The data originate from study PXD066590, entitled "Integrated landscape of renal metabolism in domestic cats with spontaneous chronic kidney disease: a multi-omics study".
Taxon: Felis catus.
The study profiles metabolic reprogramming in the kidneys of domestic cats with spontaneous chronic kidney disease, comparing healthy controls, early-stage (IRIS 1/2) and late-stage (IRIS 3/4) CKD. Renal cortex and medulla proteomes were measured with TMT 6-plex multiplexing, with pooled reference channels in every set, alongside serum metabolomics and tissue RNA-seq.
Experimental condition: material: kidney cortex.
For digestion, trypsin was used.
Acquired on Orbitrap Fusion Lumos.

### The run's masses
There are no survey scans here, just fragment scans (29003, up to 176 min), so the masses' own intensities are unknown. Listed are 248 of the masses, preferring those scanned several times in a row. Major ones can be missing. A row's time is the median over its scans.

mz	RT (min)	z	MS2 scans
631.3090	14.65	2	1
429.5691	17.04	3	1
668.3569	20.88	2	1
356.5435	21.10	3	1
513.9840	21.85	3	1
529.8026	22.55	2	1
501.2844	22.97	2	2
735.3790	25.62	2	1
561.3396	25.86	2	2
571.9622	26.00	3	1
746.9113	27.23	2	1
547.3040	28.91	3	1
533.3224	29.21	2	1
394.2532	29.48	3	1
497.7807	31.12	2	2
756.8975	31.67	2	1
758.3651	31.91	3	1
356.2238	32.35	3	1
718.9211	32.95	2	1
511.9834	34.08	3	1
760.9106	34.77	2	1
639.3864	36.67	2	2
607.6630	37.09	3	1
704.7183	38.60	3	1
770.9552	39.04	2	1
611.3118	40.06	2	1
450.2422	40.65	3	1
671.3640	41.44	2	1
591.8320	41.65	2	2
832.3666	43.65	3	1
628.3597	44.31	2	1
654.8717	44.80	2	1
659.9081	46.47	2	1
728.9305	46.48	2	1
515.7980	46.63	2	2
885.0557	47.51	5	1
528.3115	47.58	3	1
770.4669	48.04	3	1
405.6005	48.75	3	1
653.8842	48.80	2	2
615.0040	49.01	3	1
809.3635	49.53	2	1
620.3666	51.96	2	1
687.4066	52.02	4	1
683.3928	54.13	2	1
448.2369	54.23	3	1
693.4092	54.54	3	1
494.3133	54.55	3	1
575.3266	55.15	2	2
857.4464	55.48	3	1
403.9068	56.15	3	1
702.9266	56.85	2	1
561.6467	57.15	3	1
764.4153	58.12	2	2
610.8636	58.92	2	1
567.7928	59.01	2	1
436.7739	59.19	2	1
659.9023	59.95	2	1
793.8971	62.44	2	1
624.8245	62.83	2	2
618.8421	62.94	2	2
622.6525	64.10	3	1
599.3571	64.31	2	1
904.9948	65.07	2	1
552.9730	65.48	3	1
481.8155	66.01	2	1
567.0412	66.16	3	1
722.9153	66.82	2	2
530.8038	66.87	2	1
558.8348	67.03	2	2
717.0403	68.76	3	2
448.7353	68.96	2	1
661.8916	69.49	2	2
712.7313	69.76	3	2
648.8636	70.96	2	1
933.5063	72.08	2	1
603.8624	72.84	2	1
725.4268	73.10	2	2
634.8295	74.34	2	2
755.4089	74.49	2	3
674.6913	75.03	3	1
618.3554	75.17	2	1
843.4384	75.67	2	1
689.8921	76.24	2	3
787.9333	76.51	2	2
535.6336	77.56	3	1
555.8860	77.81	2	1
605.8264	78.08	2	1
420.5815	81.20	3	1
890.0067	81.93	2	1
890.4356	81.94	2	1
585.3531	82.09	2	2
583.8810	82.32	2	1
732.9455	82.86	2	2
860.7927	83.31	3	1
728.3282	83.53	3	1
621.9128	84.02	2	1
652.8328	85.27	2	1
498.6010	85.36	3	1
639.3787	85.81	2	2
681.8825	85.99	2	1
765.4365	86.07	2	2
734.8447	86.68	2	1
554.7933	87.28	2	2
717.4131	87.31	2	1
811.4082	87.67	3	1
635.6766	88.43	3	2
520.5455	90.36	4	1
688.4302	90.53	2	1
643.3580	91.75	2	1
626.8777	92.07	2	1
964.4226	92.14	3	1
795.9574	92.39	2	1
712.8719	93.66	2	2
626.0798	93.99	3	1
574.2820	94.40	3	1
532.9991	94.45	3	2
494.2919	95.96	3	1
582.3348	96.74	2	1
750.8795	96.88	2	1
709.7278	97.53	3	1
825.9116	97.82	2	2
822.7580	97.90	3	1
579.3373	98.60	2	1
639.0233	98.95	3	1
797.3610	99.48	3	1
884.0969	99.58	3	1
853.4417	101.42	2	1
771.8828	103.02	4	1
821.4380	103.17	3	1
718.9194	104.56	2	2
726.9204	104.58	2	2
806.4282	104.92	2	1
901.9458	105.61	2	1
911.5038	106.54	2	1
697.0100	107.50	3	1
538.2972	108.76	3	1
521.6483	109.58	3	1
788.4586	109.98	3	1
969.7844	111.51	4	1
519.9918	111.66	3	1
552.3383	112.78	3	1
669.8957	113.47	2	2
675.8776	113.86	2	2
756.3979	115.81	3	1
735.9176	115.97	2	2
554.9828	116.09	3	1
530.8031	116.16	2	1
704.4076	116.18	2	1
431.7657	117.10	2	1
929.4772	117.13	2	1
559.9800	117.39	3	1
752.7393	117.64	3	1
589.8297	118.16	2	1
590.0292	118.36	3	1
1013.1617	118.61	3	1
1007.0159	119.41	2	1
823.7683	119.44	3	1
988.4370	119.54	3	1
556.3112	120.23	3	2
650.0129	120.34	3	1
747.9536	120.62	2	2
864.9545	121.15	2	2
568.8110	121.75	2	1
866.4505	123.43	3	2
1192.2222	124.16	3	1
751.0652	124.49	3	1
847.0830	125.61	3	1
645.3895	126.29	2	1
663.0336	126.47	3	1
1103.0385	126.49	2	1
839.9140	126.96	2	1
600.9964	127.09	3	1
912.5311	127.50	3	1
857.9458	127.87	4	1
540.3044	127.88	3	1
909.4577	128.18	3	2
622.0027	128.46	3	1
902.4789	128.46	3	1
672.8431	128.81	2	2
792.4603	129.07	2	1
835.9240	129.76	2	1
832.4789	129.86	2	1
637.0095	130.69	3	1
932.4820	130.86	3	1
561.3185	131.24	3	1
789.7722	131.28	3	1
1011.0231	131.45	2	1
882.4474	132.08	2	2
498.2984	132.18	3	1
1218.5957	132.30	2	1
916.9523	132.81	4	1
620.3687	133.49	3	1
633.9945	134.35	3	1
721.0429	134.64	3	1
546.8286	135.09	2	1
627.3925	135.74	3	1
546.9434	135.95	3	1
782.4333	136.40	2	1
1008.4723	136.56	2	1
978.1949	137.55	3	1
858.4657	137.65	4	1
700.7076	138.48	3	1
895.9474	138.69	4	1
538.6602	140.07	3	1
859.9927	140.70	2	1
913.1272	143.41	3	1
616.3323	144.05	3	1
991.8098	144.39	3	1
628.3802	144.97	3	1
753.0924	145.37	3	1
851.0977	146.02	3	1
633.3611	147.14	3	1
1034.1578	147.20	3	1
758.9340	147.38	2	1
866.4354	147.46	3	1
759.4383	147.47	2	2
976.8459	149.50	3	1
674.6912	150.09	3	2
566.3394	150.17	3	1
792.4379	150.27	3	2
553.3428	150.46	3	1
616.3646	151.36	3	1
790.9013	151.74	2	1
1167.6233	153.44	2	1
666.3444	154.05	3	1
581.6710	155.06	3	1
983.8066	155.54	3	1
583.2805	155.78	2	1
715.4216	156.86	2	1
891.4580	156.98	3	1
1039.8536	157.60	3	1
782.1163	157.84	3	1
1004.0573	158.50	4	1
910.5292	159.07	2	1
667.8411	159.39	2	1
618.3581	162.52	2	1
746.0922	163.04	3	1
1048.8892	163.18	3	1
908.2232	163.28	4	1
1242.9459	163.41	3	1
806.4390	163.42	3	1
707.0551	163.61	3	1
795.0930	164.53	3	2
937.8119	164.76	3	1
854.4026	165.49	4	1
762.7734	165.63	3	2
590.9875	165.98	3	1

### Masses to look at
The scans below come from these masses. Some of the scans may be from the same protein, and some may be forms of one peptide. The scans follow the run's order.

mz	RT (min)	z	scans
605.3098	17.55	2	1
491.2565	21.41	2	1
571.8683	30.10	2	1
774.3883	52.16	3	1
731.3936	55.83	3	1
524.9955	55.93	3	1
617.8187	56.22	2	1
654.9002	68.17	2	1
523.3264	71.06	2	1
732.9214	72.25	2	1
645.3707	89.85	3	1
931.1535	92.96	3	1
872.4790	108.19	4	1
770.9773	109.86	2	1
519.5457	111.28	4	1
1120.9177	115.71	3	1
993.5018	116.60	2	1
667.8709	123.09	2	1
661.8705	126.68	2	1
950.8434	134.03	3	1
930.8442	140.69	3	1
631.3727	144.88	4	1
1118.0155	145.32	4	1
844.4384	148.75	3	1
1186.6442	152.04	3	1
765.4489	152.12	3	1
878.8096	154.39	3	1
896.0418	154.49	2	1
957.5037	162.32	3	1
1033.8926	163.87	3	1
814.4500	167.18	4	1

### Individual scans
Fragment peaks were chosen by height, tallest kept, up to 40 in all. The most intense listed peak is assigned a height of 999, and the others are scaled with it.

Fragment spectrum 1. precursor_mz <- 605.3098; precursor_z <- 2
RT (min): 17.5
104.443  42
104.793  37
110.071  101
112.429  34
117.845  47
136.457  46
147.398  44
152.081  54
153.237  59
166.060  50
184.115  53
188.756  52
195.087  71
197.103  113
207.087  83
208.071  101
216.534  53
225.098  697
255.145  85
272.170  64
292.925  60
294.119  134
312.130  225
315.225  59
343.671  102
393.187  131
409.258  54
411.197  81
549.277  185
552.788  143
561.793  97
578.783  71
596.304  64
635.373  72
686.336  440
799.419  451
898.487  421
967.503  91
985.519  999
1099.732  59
Best match: SHSVIHYNPR (prob. 0.99)
Ion assignments: 985.519: y8; 225.098: b2; 799.419: y6; 686.336: y5; 898.487: y7; 312.130: b3; 549.277: y4; 552.788: y9-H2O^2; 294.119: b3-H2O; 393.187: b4-H2O; 197.103: a2; 343.671: y5^2; 110.071: imm H; 561.793: y9^2; 967.503: y8-H2O; 255.145: y2-NH3; 207.087: b2-H2O; 411.197: b4; 596.304: precursor-H2O^2; 272.170: y2

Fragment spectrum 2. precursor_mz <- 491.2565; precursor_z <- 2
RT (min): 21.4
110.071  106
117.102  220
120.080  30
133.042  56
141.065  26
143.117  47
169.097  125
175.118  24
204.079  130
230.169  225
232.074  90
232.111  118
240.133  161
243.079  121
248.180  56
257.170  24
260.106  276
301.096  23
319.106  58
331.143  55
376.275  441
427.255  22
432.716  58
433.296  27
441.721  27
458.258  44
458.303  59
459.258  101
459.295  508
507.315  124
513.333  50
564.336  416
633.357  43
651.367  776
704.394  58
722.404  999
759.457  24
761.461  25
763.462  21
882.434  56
Best match: VC[Carbamidomethyl]ASGMK[TMT6plex] (prob. 0.99)
Ion assignments: 722.404: y5; 651.367: y4; 376.275: y1; 564.336: y3; 260.106: b2; 230.169: intact tag; 204.079: internal-C[Carbamidomethyl]A-CO; 507.315: y2; 232.111: a2; 232.074: internal-C[Carbamidomethyl]A; 704.394: y5-H2O; 319.106: internal-C[Carbamidomethyl]AS; 432.716: y6-H2O^2; 133.042: imm C(cam); 882.434: y6; 331.143: b3; 633.357: y4-H2O; 441.721: y6^2; 301.096: internal-C[Carbamidomethyl]AS-H2O

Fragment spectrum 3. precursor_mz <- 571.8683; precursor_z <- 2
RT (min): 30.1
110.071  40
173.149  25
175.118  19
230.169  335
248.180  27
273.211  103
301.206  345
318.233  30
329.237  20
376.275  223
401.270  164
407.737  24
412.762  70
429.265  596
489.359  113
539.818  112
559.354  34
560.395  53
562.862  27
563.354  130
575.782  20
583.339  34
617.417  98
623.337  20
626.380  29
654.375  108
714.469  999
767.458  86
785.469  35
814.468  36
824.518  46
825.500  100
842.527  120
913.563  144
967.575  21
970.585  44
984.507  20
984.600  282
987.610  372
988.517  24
Best match: [TMT6plex]-AQPGALK[TMT6plex] (prob. 0.99)
Ion assignments: 714.469: y5; 429.265: b2; 301.206: b1; 230.169: intact tag; 376.275: y1; 401.270: a2; 563.354: precursor-NH3^2; 842.527: y6; 489.359: y2; 654.375: b5; 273.211: a1; 825.500: y6-NH3; 617.417: y4; 767.458: b6; 560.395: y3; 583.339: b4; 626.380: a5; 562.862: precursor-H2O^2

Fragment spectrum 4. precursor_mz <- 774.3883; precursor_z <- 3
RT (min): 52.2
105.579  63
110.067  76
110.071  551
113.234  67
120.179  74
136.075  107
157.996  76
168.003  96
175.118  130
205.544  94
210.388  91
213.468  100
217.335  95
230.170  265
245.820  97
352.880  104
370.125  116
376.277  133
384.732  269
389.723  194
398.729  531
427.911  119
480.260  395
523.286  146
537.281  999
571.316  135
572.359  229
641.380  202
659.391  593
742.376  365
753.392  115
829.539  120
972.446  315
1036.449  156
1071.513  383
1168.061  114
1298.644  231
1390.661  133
Best match: [TMT6plex]-GATLSHYNIVNNSNM[Oxidation]IGDR (prob. 0.90)
Ion assignments: 537.281: b8^2; 659.391: b5; 110.071: imm H; 398.729: b6^2; 480.260: b7^2; 1071.513: y10-CH4SO; 972.446: y9-CH4SO; 230.170: intact tag; 1298.644: y12-CH4SO; 572.359: b4; 641.380: b5-H2O; 389.723: b6-H2O^2; 1036.449: y9; 175.118: y1; 136.075: imm Y

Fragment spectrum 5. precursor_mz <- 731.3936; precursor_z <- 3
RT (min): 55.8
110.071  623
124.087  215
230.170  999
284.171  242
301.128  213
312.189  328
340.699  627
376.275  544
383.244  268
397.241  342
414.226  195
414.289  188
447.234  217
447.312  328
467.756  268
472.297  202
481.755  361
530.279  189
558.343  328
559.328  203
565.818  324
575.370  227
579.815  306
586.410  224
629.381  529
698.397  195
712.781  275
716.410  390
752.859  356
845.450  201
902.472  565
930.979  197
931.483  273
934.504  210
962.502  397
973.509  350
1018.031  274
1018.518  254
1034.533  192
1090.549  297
Best match: [TMT6plex]-RYEFHPVC[Carbamidomethyl]ADLQAK[TMT6plex] (prob. 0.99)
Ion assignments: 230.170: intact tag; 110.071: imm H; 376.275: y1; 962.502: b5; 481.755: b5^2; 752.859: b10^2; 447.312: y2; 558.343: y3-NH3; 579.815: b7^2; 575.370: y3; 934.504: a5; 530.279: b6^2

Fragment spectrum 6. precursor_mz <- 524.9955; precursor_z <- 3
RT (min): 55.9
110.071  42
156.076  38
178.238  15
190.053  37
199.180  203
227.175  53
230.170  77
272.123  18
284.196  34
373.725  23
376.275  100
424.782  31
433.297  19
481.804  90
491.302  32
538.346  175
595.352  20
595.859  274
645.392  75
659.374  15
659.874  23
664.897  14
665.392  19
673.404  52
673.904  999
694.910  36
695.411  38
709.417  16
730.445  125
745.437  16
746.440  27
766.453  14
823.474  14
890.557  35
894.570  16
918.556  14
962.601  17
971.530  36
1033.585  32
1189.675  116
Best match: IIGVDINK[TMT6plex]DK[TMT6plex] (prob. 0.99)
Ion assignments: 673.904: y8^2; 595.859: y6^2; 199.180: a2; 538.346: y5^2; 730.445: y9^2; 376.275: y1; 481.804: y4^2; 230.170: intact tag; 645.392: y7^2; 227.175: b2; 284.196: b3; 491.302: y2; 424.782: y3^2; 665.392: y8-NH3^2; 272.123: internal-GVD; 962.601: y4; 664.897: y8-H2O^2

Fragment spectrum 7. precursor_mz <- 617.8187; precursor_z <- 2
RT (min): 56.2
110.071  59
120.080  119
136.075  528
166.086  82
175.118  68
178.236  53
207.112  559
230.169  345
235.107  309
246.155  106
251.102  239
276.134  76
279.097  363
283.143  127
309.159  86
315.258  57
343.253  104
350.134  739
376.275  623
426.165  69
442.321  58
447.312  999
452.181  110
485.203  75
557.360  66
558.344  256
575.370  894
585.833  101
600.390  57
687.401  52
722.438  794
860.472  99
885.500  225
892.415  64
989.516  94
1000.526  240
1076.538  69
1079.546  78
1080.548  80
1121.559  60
Best match: AYDYFQAK[TMT6plex] (prob. 0.99)
Ion assignments: 447.312: y2; 575.370: y3; 722.438: y4; 350.134: b3; 376.275: y1; 207.112: a2; 136.075: imm Y; 279.097: internal-YD; 230.169: intact tag; 235.107: b2; 558.344: y3-NH3; 1000.526: y6; 251.102: internal-YD-CO; 885.500: y5; 120.080: imm F; 276.134: internal-FQ; 426.165: internal-DYF; 557.360: y3-H2O

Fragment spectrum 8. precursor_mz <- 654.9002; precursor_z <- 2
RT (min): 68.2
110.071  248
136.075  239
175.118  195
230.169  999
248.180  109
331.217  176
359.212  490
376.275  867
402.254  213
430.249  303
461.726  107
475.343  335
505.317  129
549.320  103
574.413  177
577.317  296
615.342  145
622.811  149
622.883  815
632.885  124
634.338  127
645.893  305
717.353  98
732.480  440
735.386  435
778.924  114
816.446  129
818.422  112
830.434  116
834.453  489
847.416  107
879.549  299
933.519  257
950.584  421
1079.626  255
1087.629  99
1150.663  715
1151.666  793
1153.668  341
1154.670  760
Best match: [TMT6plex]-EAFGTVVK[TMT6plex] (prob. 0.99)
Ion assignments: 230.169: intact tag; 376.275: y1; 359.212: b1; 834.453: b6; 732.480: y5; 735.386: b5; 950.584: y7; 475.343: y2; 645.893: precursor-H2O^2; 430.249: b2; 879.549: y6; 577.317: b3; 933.519: b7; 402.254: a2; 574.413: y3; 331.217: a1; 816.446: b6-H2O; 634.338: b4; 549.320: a3

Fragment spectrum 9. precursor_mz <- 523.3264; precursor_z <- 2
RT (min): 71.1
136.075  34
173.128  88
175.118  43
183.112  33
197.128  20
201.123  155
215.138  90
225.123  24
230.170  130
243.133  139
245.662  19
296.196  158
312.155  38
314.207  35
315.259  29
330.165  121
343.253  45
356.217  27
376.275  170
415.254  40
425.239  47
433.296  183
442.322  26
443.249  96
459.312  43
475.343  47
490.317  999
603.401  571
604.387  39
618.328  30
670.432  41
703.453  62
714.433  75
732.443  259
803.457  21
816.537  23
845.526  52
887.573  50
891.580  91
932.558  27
Best match: LSLELGGK[TMT6plex] (prob. 0.99)
Ion assignments: 490.317: y3; 603.401: y4; 732.443: y5; 433.296: y2; 376.275: y1; 296.196: b3-H2O; 201.123: b2; 243.133: internal-LE; 230.170: intact tag; 330.165: internal-SLE; 443.249: b4; 215.138: internal-LE-CO; 173.128: a2; 714.433: y5-H2O; 845.526: y6; 425.239: b4-H2O; 415.254: a4; 312.155: internal-SLE-H2O; 314.207: b3; 183.112: b2-H2O; 356.217: internal-LEL; 932.558: y7; 225.123: internal-LE-H2O

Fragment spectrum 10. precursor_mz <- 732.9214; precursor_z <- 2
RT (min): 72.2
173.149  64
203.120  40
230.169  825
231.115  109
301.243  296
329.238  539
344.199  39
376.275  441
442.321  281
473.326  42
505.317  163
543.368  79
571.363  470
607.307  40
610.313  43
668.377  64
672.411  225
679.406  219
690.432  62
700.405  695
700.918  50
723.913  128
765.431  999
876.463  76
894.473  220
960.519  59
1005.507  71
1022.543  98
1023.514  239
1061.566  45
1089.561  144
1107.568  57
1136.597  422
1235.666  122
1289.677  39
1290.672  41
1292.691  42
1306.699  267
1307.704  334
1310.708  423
Best match: [TMT6plex]-VLEEPYEK[TMT6plex] (prob. 0.99)
Ion assignments: 765.431: y4; 230.169: intact tag; 700.405: b4; 329.238: b1; 571.363: b3; 376.275: y1; 1136.597: y7; 301.243: a1; 442.321: b2; 1023.514: y6; 672.411: a4; 894.473: y5; 505.317: y2; 1089.561: b7; 723.913: precursor-H2O^2; 543.368: a3; 876.463: y5-H2O; 1005.507: y6-H2O; 668.377: y3; 960.519: b6; 1061.566: a7

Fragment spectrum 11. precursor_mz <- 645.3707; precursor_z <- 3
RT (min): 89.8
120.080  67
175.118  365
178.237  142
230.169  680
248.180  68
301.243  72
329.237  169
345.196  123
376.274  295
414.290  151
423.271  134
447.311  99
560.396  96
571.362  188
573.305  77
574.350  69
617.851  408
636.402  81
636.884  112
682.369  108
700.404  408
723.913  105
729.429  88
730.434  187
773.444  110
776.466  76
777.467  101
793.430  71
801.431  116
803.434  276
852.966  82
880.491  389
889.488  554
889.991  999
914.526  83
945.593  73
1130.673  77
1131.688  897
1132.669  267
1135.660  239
Relative to scan 10, the neutral mass is about 469.26 Da heavier. The peaks in common include that scan's b1, b3 and b4.
Best match: [TMT6plex]-VLEEPYEK[TMT6plex]VVDR (prob. 0.99)
Ion assignments: 230.169: intact tag; 617.851: y8^2; 700.404: b4; 880.491: b11^2; 175.118: y1; 803.434: y11^2; 571.362: b3; 329.237: b1; 423.271: y5^2; 773.444: b9^2; 682.369: y9^2; 723.913: b8^2; 301.243: a1

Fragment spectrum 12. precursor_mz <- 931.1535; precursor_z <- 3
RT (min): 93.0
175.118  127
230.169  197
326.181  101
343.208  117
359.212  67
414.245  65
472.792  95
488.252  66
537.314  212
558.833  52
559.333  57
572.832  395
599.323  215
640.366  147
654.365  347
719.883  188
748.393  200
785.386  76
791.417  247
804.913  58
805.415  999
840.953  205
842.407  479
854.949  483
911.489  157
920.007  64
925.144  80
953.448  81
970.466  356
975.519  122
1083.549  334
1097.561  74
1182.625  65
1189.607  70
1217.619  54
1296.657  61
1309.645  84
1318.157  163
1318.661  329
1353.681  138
Best match: [TMT6plex]-EEVK[TMT6plex]EAYMGNVLQGGEGQAPAR (prob. 0.99)
Ion assignments: 805.415: b10^2; 854.949: b11^2; 842.407: y9; 572.832: b6^2; 970.466: y10; 654.365: b7^2; 1083.549: y11; 599.323: y6; 537.314: b5^2; 748.393: b9^2; 230.169: intact tag; 719.883: b8^2; 911.489: b12^2; 1353.681: y14; 175.118: y1; 975.519: b13^2; 343.208: y3; 326.181: y3-NH3; 472.792: b4^2; 953.448: y10-NH3; 925.144: precursor-H2O^3; 785.386: y8; 1189.607: b18^2; 359.212: b1; 488.252: b2; 1182.625: y12; 414.245: y4; 1296.657: y13

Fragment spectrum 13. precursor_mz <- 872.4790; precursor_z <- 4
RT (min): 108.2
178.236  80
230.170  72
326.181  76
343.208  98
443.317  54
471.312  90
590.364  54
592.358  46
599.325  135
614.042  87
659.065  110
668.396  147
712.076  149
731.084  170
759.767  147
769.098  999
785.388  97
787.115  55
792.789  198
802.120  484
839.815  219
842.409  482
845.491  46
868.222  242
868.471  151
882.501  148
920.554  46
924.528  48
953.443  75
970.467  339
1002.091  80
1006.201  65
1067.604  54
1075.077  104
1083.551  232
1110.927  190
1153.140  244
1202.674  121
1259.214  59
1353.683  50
Relative to scan 12, the neutral mass is about 695.45 Da heavier. Recurring here: scan 12's y3, y6, y8, y9, y10, y11 and y14. Moved by the same mass, divided by the ion's charge: scan 12's b6^2 to 920.554 (b11^2 here), b7^2 to 1002.091 (b12^2 here), b8^2 to 1067.604 (b13^2 here), b10^2 to 1153.140 (b15^2 here), b11^2 to 1202.674 (b16^2 here).
Best match: [TMT6plex]-AGIPK[TMT6plex]EEVK[TMT6plex]EAYMGNVLQGGEGQAPAR (prob. 0.99)
Ion assignments: 769.098: b15^3; 802.120: b16^3; 842.409: y9; 970.467: y10; 1153.140: b15^2; 868.222: precursor-NH3^4; 1083.551: y11; 839.815: b17^3; 731.084: b14^3; 868.471: precursor-NH3^4 13C; 712.076: b13^3; 882.501: b18^3; 668.396: b12^3; 599.325: y6; 1202.674: b16^2; 343.208: y3; 785.388: y8; 471.312: b3; 614.042: b11^3; 1002.091: b12^2; 326.181: y3-NH3; 953.443: y10-NH3; 230.170: intact tag; 1006.201: y24^3; 1259.214: b17^2; 443.317: a3; 590.364: b10^3; 1067.604: b13^2; 1353.683: y14; 920.554: b11^2; 592.358: b7^2

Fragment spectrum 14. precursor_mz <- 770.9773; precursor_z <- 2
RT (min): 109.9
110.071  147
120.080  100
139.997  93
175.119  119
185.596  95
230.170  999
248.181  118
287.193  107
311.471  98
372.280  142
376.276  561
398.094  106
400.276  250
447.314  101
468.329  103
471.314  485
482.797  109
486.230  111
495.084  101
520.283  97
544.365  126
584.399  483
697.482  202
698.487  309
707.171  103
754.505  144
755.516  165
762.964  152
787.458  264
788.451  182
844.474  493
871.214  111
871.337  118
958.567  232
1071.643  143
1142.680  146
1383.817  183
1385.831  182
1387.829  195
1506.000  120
Best match: [TMT6plex]-GLALLGPENAK[TMT6plex] (prob. 0.99)
Ion assignments: 230.170: intact tag; 376.276: y1; 844.474: y6; 471.314: b3; 584.399: b4; 787.458: y5; 400.276: b2; 697.482: b5; 754.505: b6; 372.280: a2; 287.193: b1; 447.314: y2

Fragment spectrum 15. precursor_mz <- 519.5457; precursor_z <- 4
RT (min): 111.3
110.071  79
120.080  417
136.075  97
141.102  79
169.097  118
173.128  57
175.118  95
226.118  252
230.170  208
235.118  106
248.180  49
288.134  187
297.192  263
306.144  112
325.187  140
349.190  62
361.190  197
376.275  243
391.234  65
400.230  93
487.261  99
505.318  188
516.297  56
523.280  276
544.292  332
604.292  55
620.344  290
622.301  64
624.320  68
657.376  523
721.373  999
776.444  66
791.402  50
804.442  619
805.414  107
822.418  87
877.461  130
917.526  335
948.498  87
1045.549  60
Best match: [TMT6plex]-QGEIFLLPAGVPHSPQR (prob. 0.99)
Ion assignments: 721.373: y6; 804.442: b5; 657.376: b4; 120.080: imm F; 917.526: b6; 544.292: b3; 523.280: y10^2; 226.118: internal-PQ; 230.170: intact tag; 361.190: y6^2; 325.187: internal-PAGV; 877.461: y8; 169.097: internal-PA; 235.118: internal-PH; 487.261: y4; 175.118: y1; 400.230: y3; 948.498: y9; 141.102: internal-PA-CO; 110.071: imm H; 624.320: y5; 776.444: a5; 349.190: y10^3; 1045.549: y10; 516.297: a3

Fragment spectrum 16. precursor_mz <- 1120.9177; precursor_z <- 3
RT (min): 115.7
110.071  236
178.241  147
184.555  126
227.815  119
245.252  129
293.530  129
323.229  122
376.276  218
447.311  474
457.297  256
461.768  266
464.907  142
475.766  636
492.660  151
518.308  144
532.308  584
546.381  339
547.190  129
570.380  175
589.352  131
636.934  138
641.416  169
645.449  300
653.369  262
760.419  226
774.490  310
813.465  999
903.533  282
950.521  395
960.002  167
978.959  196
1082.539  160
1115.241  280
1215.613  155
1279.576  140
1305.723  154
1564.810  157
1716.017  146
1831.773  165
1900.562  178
Best match: [TMT6plex]-AGVLAGDHLIEVN[Deamidated]GENVEDASHEEVVAK[TMT6plex] (prob. 0.95)
Ion assignments: 813.465: b7; 475.766: b8^2; 532.308: b9^2; 447.311: y2; 950.521: b8; 546.381: y3; 774.490: y5; 645.449: y4; 903.533: y6; 1115.241: precursor-NH3^3; 653.369: b11^2; 457.297: b3; 110.071: imm H; 760.419: b13^2; 376.276: y1; 978.959: y16^2; 570.380: b4; 641.416: b5; 960.002: b17^2; 1305.723: b11; 323.229: y4^2

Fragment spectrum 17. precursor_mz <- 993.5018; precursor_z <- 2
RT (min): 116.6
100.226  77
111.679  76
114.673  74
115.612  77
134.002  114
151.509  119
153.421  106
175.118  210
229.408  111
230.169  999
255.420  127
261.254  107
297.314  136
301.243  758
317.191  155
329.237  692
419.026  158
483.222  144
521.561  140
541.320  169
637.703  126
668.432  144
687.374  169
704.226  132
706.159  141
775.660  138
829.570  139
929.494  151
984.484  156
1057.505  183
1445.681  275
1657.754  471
Best match: [TMT6plex]-VPDSGNEEIEAAVEAAR (prob. 0.90)
Ion assignments: 230.169: intact tag; 301.243: a1; 329.237: b1; 1657.754: y16; 1445.681: y14; 175.118: y1; 1057.505: b8; 541.320: b3; 687.374: y7; 984.484: precursor-H2O^2; 317.191: y3; 929.494: y9

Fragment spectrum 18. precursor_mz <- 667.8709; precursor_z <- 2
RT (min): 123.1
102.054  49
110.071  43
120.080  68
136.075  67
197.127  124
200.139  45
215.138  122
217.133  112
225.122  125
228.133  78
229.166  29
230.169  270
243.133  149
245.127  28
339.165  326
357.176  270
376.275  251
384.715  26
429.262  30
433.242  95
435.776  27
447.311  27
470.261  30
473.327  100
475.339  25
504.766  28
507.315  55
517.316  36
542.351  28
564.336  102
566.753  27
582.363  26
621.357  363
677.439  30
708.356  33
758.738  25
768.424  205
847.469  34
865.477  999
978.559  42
Best match: ELNLPFGGMK[TMT6plex] (prob. 0.99)
Ion assignments: 865.477: y6; 621.357: y4; 339.165: b3-H2O; 357.176: b3; 230.169: intact tag; 376.275: y1; 768.424: y5; 243.133: b2; 225.122: b2-H2O; 215.138: a2; 217.133: internal-PF-CO; 564.336: y3; 433.242: y6^2; 228.133: internal-LN; 120.080: imm F; 507.315: y2; 102.054: a1; 200.139: internal-LN-CO; 978.559: y7; 470.261: b4; 245.127: internal-PF; 384.715: y5^2

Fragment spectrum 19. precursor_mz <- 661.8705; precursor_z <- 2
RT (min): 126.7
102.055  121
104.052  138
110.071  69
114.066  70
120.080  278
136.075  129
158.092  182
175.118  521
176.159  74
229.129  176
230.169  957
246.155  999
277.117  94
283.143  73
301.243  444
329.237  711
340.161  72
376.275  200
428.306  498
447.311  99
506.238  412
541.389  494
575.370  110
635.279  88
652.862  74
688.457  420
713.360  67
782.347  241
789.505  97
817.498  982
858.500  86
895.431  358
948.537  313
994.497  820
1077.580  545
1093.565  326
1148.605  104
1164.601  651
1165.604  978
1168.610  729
Best match: [TMT6plex]-VVLFEMEAR (prob. 0.99)
Ion assignments: 246.155: y2; 817.498: b5; 230.169: intact tag; 994.497: y8; 329.237: b1; 1077.580: b7; 175.118: y1; 428.306: b2; 541.389: b3; 301.243: a1; 688.457: b4; 506.238: y4; 895.431: y7; 948.537: b6; 120.080: imm F; 782.347: y6; 158.092: y1-NH3; 229.129: y2-NH3; 104.052: imm M; 102.055: imm E; 789.505: a5; 277.117: internal-FE; 635.279: y5; 652.862: precursor-H2O^2

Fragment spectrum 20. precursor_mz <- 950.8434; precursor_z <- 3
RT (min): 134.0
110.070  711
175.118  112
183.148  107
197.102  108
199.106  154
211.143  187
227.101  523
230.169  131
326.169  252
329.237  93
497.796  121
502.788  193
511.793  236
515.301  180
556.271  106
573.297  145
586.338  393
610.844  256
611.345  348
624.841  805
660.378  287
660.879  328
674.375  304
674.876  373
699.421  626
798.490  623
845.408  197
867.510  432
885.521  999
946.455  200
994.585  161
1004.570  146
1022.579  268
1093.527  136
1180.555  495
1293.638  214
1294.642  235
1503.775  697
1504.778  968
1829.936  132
Best match: [TMT6plex]-VGEALVSHPEVPLISFTGSQPTAER (prob. 0.99)
Ion assignments: 885.521: b7; 1504.778: y14 13C; 624.841: b10^2; 110.070: imm H; 1503.775: y14; 699.421: b5; 798.490: b6; 227.101: internal-PE; 1180.555: y11; 867.510: b7-H2O; 586.338: b4; 674.876: b11^2 13C; 674.375: b11^2; 1022.579: b8; 326.169: internal-PEV; 511.793: b8^2; 1294.642: y12 13C; 1293.638: y12; 946.455: y9; 845.408: y8; 502.788: b8-H2O^2; 211.143: internal-PL; 515.301: b3; 994.585: a8; 199.106: internal-PT; 1004.570: b8-H2O; 573.297: y5; 1093.527: y10; 230.169: intact tag; 175.118: y1; 183.148: internal-PL-CO; 556.271: y5-NH3; 329.237: b1

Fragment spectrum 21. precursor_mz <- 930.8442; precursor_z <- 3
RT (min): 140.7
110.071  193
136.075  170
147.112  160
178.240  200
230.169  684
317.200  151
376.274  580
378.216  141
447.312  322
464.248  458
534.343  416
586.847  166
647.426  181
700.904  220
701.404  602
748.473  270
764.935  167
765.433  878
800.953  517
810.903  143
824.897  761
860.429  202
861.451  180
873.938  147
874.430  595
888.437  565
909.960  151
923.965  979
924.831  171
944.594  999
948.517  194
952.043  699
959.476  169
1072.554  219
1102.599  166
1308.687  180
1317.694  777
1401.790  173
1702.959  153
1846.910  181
Best match: [TMT6plex]-SQAAWDAGRFAEEVVPVTISAK[TMT6plex] (prob. 0.99)
Ion assignments: 944.594: y7; 923.965: b15^2; 824.897: b13^2; 952.043: y16^2; 230.169: intact tag; 874.430: b14^2; 376.274: y1; 888.437: b6; 800.953: y13-H2O^2; 534.343: y3; 447.312: y2; 748.473: y5; 1072.554: b18^2; 647.426: y4; 1846.910: b15; 924.831: precursor-H2O^3; 959.476: b7; 1102.599: y18^2; 317.200: b1

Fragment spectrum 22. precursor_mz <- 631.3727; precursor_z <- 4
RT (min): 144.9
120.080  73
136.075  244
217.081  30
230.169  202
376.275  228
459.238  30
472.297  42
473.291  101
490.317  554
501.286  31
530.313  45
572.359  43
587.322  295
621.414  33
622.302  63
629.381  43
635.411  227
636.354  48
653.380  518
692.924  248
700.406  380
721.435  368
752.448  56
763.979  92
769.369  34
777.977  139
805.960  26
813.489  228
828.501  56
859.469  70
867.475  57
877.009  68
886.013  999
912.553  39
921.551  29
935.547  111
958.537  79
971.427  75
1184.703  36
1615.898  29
Best match: [TMT6plex]-LEDLIVK[TMT6plex]DGLTDVYNK[TMT6plex] (prob. 0.99)
Ion assignments: 886.013: b12^2; 490.317: y2; 653.380: y3; 700.406: b4; 721.435: b9^2; 587.322: b3; 692.924: b8^2; 136.075: imm Y; 376.275: y1; 813.489: b5; 635.411: b7^2; 230.169: intact tag; 777.977: b10^2; 935.547: b13^2; 473.291: y2-NH3; 877.009: b12-H2O^2; 867.475: y5; 828.501: b11^2; 752.448: y4; 636.354: y3-NH3; 530.313: internal-K[TMT6plex]DG; 572.359: internal-VK[TMT6plex]D; 629.381: internal-VK[TMT6plex]DG; 472.297: b2; 912.553: b6; 217.081: internal-TD; 805.960: y10^2

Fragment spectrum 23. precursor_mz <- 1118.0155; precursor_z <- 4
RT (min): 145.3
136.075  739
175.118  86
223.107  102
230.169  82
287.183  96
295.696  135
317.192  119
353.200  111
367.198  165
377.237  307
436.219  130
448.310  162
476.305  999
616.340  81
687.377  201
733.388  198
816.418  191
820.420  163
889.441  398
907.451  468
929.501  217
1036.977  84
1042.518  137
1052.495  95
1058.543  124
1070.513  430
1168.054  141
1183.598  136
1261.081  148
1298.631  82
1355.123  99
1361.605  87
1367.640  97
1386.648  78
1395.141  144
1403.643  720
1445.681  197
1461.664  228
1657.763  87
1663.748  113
Relative to scan 17, the neutral mass is about 2483.04 Da heavier. The peaks in common include scan 17's y1, y3, y7, y9, y14 and y16.
Best match: [TMT6plex]-FVPC[Carbamidomethyl]SSYIDSYDPSTGEVYC[Carbamidomethyl]RVPDSGNEEIEAAVEAAR (prob. 0.99)
Ion assignments: 476.305: b2; 136.075: imm Y; 1403.643: y26^2; 907.451: b6; 1070.513: b7; 889.441: b6-H2O; 377.237: b1; 929.501: y9; 687.377: y7; 733.388: b4; 1445.681: y14; 816.418: y8; 820.420: b5; 448.310: a2; 1261.081: y23^2; 1395.141: y26-NH3^2; 1168.054: y21^2; 1042.518: a7; 1183.598: b8; 1058.543: y10; 317.192: y3; 1663.748: b12; 1355.123: y25^2; 1367.640: b10-H2O; 1052.495: b7-H2O; 1657.763: y16; 175.118: y1; 1036.977: y19^2; 1298.631: b9; 230.169: intact tag; 616.340: y6

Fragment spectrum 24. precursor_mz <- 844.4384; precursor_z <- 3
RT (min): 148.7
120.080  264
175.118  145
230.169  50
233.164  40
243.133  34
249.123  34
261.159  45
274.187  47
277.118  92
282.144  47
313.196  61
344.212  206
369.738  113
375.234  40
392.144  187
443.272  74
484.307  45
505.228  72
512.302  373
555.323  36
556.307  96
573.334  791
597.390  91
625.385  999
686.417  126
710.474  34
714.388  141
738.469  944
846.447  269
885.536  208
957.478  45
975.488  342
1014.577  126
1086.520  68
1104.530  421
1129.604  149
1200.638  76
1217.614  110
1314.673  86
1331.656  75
Best match: [TMT6plex]-NPAIIFEDANLEEC[Carbamidomethyl]IPTTVR (prob. 0.99)
Ion assignments: 625.385: b4; 738.469: b5; 573.334: y5; 1104.530: y9; 512.302: b3; 975.488: y8; 846.447: y7; 120.080: imm F; 885.536: b6; 344.212: b1; 392.144: internal-FED; 1129.604: b8; 175.118: y1; 686.417: y6; 1014.577: b7; 1217.614: y10; 556.307: y5-NH3; 277.118: internal-FE; 597.390: a4; 1314.673: b10; 1200.638: b9; 1331.656: y11; 505.228: internal-IFED; 1086.520: y9-H2O; 230.169: intact tag; 274.187: y2; 261.159: internal-IF; 484.307: a3; 957.478: y8-H2O; 375.234: y3; 233.164: internal-IF-CO; 555.323: y5-H2O; 249.123: internal-FE-CO; 243.133: internal-LE; 710.474: a5

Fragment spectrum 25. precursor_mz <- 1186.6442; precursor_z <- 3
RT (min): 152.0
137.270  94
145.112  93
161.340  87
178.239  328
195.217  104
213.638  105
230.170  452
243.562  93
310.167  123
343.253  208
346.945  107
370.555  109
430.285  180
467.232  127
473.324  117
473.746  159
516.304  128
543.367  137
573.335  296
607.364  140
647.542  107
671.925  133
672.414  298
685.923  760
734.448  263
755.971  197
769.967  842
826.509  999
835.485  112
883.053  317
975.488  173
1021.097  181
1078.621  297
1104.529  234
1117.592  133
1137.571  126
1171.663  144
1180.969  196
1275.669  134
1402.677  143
Relative to scan 24, the neutral mass is about 1026.62 Da heavier. Recurring here: scan 24's y5, y8 and y9.
Best match: [TMT6plex]-LSLELGGK[TMT6plex]NPAIIFEDANLEEC[Carbamidomethyl]IPTTVR (prob. 0.99)
Ion assignments: 826.509: b12^2; 769.967: b11^2; 685.923: b9^2; 230.170: intact tag; 883.053: b13^2; 672.414: b4; 1078.621: b16^2; 573.335: y5; 734.448: b10^2; 1104.529: y9; 343.253: b1; 1180.969: precursor-NH3^3; 1021.097: b15^2; 430.285: b2; 975.488: y8; 543.367: b3

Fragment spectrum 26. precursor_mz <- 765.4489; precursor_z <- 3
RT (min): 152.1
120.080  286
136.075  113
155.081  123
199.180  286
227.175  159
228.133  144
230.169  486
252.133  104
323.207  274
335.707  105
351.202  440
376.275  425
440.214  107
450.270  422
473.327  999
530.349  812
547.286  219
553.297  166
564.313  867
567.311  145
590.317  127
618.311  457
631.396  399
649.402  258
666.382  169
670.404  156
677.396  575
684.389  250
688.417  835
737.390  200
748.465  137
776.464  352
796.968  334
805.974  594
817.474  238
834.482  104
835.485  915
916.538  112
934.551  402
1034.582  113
Best match: LLETAGVPPGVVNIVFGTGPK[TMT6plex] (prob. 0.99)
Ion assignments: 473.327: y2; 835.485: y6; 564.313: internal-PPGVVN; 688.417: y5; 530.349: y3; 805.974: y14^2; 230.169: intact tag; 351.202: internal-GVPP; 376.275: y1; 450.270: internal-PPGVV; 934.551: y7; 631.396: y4; 796.968: y14-H2O^2; 120.080: imm F; 199.180: a2; 684.389: b7; 817.474: y6-H2O; 666.382: b7-H2O; 227.175: b2; 670.404: y5-H2O; 567.311: b6-H2O; 228.133: internal-NI; 155.081: internal-PG; 1034.582: b11; 916.538: y7-H2O; 335.707: y5-H2O^2; 252.133: internal-PPG

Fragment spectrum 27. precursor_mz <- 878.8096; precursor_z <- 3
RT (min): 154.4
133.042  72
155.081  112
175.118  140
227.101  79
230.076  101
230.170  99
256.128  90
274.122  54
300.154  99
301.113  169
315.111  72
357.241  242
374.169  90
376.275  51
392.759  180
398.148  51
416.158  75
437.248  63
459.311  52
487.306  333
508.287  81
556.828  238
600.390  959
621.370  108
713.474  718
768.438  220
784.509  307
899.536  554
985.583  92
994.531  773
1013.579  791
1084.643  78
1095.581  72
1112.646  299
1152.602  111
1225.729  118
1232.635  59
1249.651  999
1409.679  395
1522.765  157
Best match: [TMT6plex]-GTVLLADNVIC[Carbamidomethyl]PGTPEFLAYVR (prob. 0.99)
Ion assignments: 1249.651: y11; 600.390: b4; 1013.579: b8; 994.531: y8; 713.474: b5; 899.536: b7; 1409.679: y12; 487.306: b3; 784.509: b6; 1112.646: b9; 768.438: y6; 301.113: internal-ADN; 1522.765: y13; 175.118: y1; 1225.729: b10; 155.081: internal-PG; 1152.602: y10; 621.370: y5; 230.076: internal-DN; 230.170: intact tag; 300.154: internal-LAD; 985.583: a8; 256.128: internal-PGT; 374.169: internal-PEF; 508.287: y4; 227.101: internal-PE; 416.158: internal-C[Carbamidomethyl]PGT; 133.042: imm C(cam); 1095.581: y9; 315.111: internal-C[Carbamidomethyl]PG; 437.248: y3; 1232.635: y11-NH3; 274.122: internal-IC[Carbamidomethyl]; 459.311: a3

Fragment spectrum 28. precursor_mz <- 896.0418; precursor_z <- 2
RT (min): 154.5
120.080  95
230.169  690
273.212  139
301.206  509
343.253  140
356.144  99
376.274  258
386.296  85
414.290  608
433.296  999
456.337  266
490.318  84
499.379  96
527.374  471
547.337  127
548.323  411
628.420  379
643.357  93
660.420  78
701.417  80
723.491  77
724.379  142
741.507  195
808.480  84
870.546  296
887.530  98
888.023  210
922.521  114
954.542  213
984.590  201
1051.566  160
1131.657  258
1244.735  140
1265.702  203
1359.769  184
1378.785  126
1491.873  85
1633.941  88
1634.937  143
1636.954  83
Best match: [TMT6plex]-ALLTLENFINGK[TMT6plex] (prob. 0.99)
Ion assignments: 433.296: y2; 230.169: intact tag; 414.290: b2; 301.206: b1; 527.374: b3; 628.420: b4; 870.546: b6; 376.274: y1; 1131.657: b8; 984.590: b7; 741.507: b5; 1359.769: y10-H2O; 1244.735: b9; 273.212: a1; 547.337: y3; 887.530: precursor-NH3^2; 499.379: a3; 120.080: imm F; 386.296: a2; 660.420: y4; 723.491: b5-H2O

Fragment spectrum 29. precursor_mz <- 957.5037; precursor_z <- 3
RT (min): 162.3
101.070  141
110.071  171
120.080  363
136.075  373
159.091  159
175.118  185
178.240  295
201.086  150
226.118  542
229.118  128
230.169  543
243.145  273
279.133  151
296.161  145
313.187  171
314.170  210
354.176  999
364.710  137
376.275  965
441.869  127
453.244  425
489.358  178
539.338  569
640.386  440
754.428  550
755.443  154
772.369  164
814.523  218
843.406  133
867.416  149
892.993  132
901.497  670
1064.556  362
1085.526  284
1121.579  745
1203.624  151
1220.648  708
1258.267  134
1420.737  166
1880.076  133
Best match: EALAQC[Carbamidomethyl]VLAEIPQQVVGYFNTYK[TMT6plex] (prob. 0.99)
Ion assignments: 354.176: internal-PQQ; 376.275: y1; 1121.579: y7; 1220.648: y8; 901.497: y5; 539.338: y2; 754.428: y4; 230.169: intact tag; 226.118: internal-PQ; 640.386: y3; 453.244: internal-PQQV; 136.075: imm Y; 120.080: imm F; 1064.556: y6; 1085.526: b10; 314.170: b3; 313.187: internal-LAQ; 772.369: b7; 1203.624: y8-NH3; 201.086: b2; 296.161: b3-H2O; 101.070: imm Q

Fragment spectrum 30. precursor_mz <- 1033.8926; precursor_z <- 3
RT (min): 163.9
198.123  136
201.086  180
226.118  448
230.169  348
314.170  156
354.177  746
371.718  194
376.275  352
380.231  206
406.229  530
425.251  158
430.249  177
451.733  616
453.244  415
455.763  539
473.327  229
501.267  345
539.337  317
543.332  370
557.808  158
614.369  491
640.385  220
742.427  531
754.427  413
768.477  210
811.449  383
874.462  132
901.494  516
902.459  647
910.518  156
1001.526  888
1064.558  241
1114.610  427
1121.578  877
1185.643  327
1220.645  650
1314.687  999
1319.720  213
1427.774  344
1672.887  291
Against scan 29, this peptide measures about 229.17 Da heavier. Shared peaks include that scan's y1, y2, y3, y4, y5, y6, y7 and y8. Shifted by that mass: that scan's b2 to 430.249, b3 to 543.332, b7 to 1001.526, b10 to 1314.687.
Best match: [TMT6plex]-EALAQC[Carbamidomethyl]VLAEIPQQVVGYFNTYK[TMT6plex] (prob. 0.99)
Ion assignments: 1314.687: b10; 1001.526: b7; 1121.578: y7; 354.177: internal-PQQ; 1220.645: y8; 902.459: b6; 742.427: b5; 901.494: y5; 614.369: b4; 226.118: internal-PQ; 1114.610: b8; 453.244: internal-PQQV; 754.427: y4; 543.332: b3; 376.275: y1; 230.169: intact tag; 1427.774: b11; 1185.643: b9; 539.337: y2; 1672.887: y12; 1064.558: y6; 640.385: y3; 1319.720: y9; 201.086: internal-AE; 430.249: b2; 314.170: internal-LAE; 198.123: internal-PQ-CO; 874.462: a6

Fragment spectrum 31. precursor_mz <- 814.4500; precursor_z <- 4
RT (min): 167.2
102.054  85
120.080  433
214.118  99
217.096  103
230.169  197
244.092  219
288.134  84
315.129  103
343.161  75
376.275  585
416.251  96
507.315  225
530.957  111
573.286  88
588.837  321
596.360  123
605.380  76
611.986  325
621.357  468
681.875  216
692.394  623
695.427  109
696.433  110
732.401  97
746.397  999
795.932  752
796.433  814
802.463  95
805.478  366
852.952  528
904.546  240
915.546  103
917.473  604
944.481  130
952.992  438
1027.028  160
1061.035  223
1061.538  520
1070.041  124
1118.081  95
Best match: [TMT6plex]-K[TMT6plex]EDITMWEVNEAFSLVVLANMK[TMT6plex] (prob. 0.99)
Ion assignments: 746.397: b8^2; 796.433: b9^2 13C; 795.932: b9^2; 692.394: y4; 917.473: b11^2; 376.275: y1; 852.952: b10^2; 1061.538: b14-NH3^2; 621.357: y3; 952.992: b12^2; 120.080: imm F; 805.478: y5; 588.837: b6^2; 904.546: y6; 507.315: y2; 1061.035: b14-H2O^2; 244.092: internal-NE; 681.875: b7^2; 230.169: intact tag; 944.481: b12-NH3^2; 1070.041: b14^2; 315.129: internal-NEA; 214.118: internal-VN; 416.251: b3^2; 102.054: imm E; 343.161: internal-EVN

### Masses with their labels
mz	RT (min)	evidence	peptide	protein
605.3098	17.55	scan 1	SHSVIHYNPR	OLFML1
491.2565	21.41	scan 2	VC[Carbamidomethyl]ASGMK[TMT6plex]	ACAT1
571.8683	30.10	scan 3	[TMT6plex]-AQPGALK[TMT6plex]	ACSF2
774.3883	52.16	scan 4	[TMT6plex]-GATLSHYNIVNNSNM[Oxidation]IGDR	ACSF2
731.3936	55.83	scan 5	[TMT6plex]-RYEFHPVC[Carbamidomethyl]ADLQAK[TMT6plex]	CHCHD3
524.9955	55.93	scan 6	IIGVDINK[TMT6plex]DK[TMT6plex]	ADH1C
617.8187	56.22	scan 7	AYDYFQAK[TMT6plex]	PDZK1
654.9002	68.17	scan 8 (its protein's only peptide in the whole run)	[TMT6plex]-EAFGTVVK[TMT6plex]	UGT3A2 (rests on one peptide)
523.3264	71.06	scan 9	LSLELGGK[TMT6plex]	ALDH8A1
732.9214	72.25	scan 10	[TMT6plex]-VLEEPYEK[TMT6plex]	PDZK1
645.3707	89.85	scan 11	[TMT6plex]-VLEEPYEK[TMT6plex]VVDR	PDZK1
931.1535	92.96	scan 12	[TMT6plex]-EEVK[TMT6plex]EAYMGNVLQGGEGQAPAR	ACAT1
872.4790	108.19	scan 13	[TMT6plex]-AGIPK[TMT6plex]EEVK[TMT6plex]EAYMGNVLQGGEGQAPAR	ACAT1
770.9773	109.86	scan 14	[TMT6plex]-GLALLGPENAK[TMT6plex]	PITRM1
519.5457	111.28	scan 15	[TMT6plex]-QGEIFLLPAGVPHSPQR	HAAO
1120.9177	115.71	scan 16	[TMT6plex]-AGVLAGDHLIEVN[Deamidated]GENVEDASHEEVVAK[TMT6plex]	PDZK1
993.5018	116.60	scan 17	[TMT6plex]-VPDSGNEEIEAAVEAAR	ALDH8A1
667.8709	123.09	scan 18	ELNLPFGGMK[TMT6plex]	ALDH8A1
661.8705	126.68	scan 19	[TMT6plex]-VVLFEMEAR	CPNE3
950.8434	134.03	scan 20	[TMT6plex]-VGEALVSHPEVPLISFTGSQPTAER	ALDH8A1
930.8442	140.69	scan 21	[TMT6plex]-SQAAWDAGRFAEEVVPVTISAK[TMT6plex]	ACAT1
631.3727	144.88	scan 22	[TMT6plex]-LEDLIVK[TMT6plex]DGLTDVYNK[TMT6plex]	ACAT1
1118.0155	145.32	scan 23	[TMT6plex]-FVPC[Carbamidomethyl]SSYIDSYDPSTGEVYC[Carbamidomethyl]RVPDSGNEEIEAAVEAAR	ALDH8A1
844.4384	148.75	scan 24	[TMT6plex]-NPAIIFEDANLEEC[Carbamidomethyl]IPTTVR	ALDH8A1
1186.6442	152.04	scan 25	[TMT6plex]-LSLELGGK[TMT6plex]NPAIIFEDANLEEC[Carbamidomethyl]IPTTVR	ALDH8A1
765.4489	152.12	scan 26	LLETAGVPPGVVNIVFGTGPK[TMT6plex]	ALDH8A1
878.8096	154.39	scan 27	[TMT6plex]-GTVLLADNVIC[Carbamidomethyl]PGTPEFLAYVR	COMT
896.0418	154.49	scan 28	[TMT6plex]-ALLTLENFINGK[TMT6plex]	ALDH8A1
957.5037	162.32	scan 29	EALAQC[Carbamidomethyl]VLAEIPQQVVGYFNTYK[TMT6plex]	CPNE3
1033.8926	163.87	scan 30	[TMT6plex]-EALAQC[Carbamidomethyl]VLAEIPQQVVGYFNTYK[TMT6plex]	CPNE3
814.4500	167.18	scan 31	[TMT6plex]-K[TMT6plex]EDITMWEVNEAFSLVVLANMK[TMT6plex]	ACAT1

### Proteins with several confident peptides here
- Scans 2, 12, 13, 21, 22 and 31: 6 peptides of Acetyl-CoA acetyltransferase, mitochondrial (ACAT1, A0ABI7XE45). These scans cover residues 79-105, 125-131, 175-190, 222-243 and 344-365 of its 427 residues.
- Scans 3 and 4: 2 peptides of Medium-chain acyl-CoA ligase ACSF2, mitochondrial (ACSF2, A0ABI8ACU1). These scans cover residues 200-206 and 272-290 of its 615 residues.
- Scans 7, 10, 11 and 16: 4 peptides of PDZ domain-containing protein (PDZK1, A0ABI7ZKX1). These scans cover residues 247-274, 504-515 and 532-539 of its 592 residues.
- Scans 9, 17, 18, 20, 23, 24, 25, 26 and 28: 9 peptides of Aldehyde dehydrogenase domain-containing protein (ALDH8A1, A0ABI7X8L8). These scans cover residues 37-86, 224-269, 281-308 and 483-492 of its 518 residues.
- Scans 19, 29 and 30: 2 peptides of C2 domain-containing protein (CPNE3, A0ABI7XRD3). These scans cover residues 140-148 and 501-523 of its 533 residues.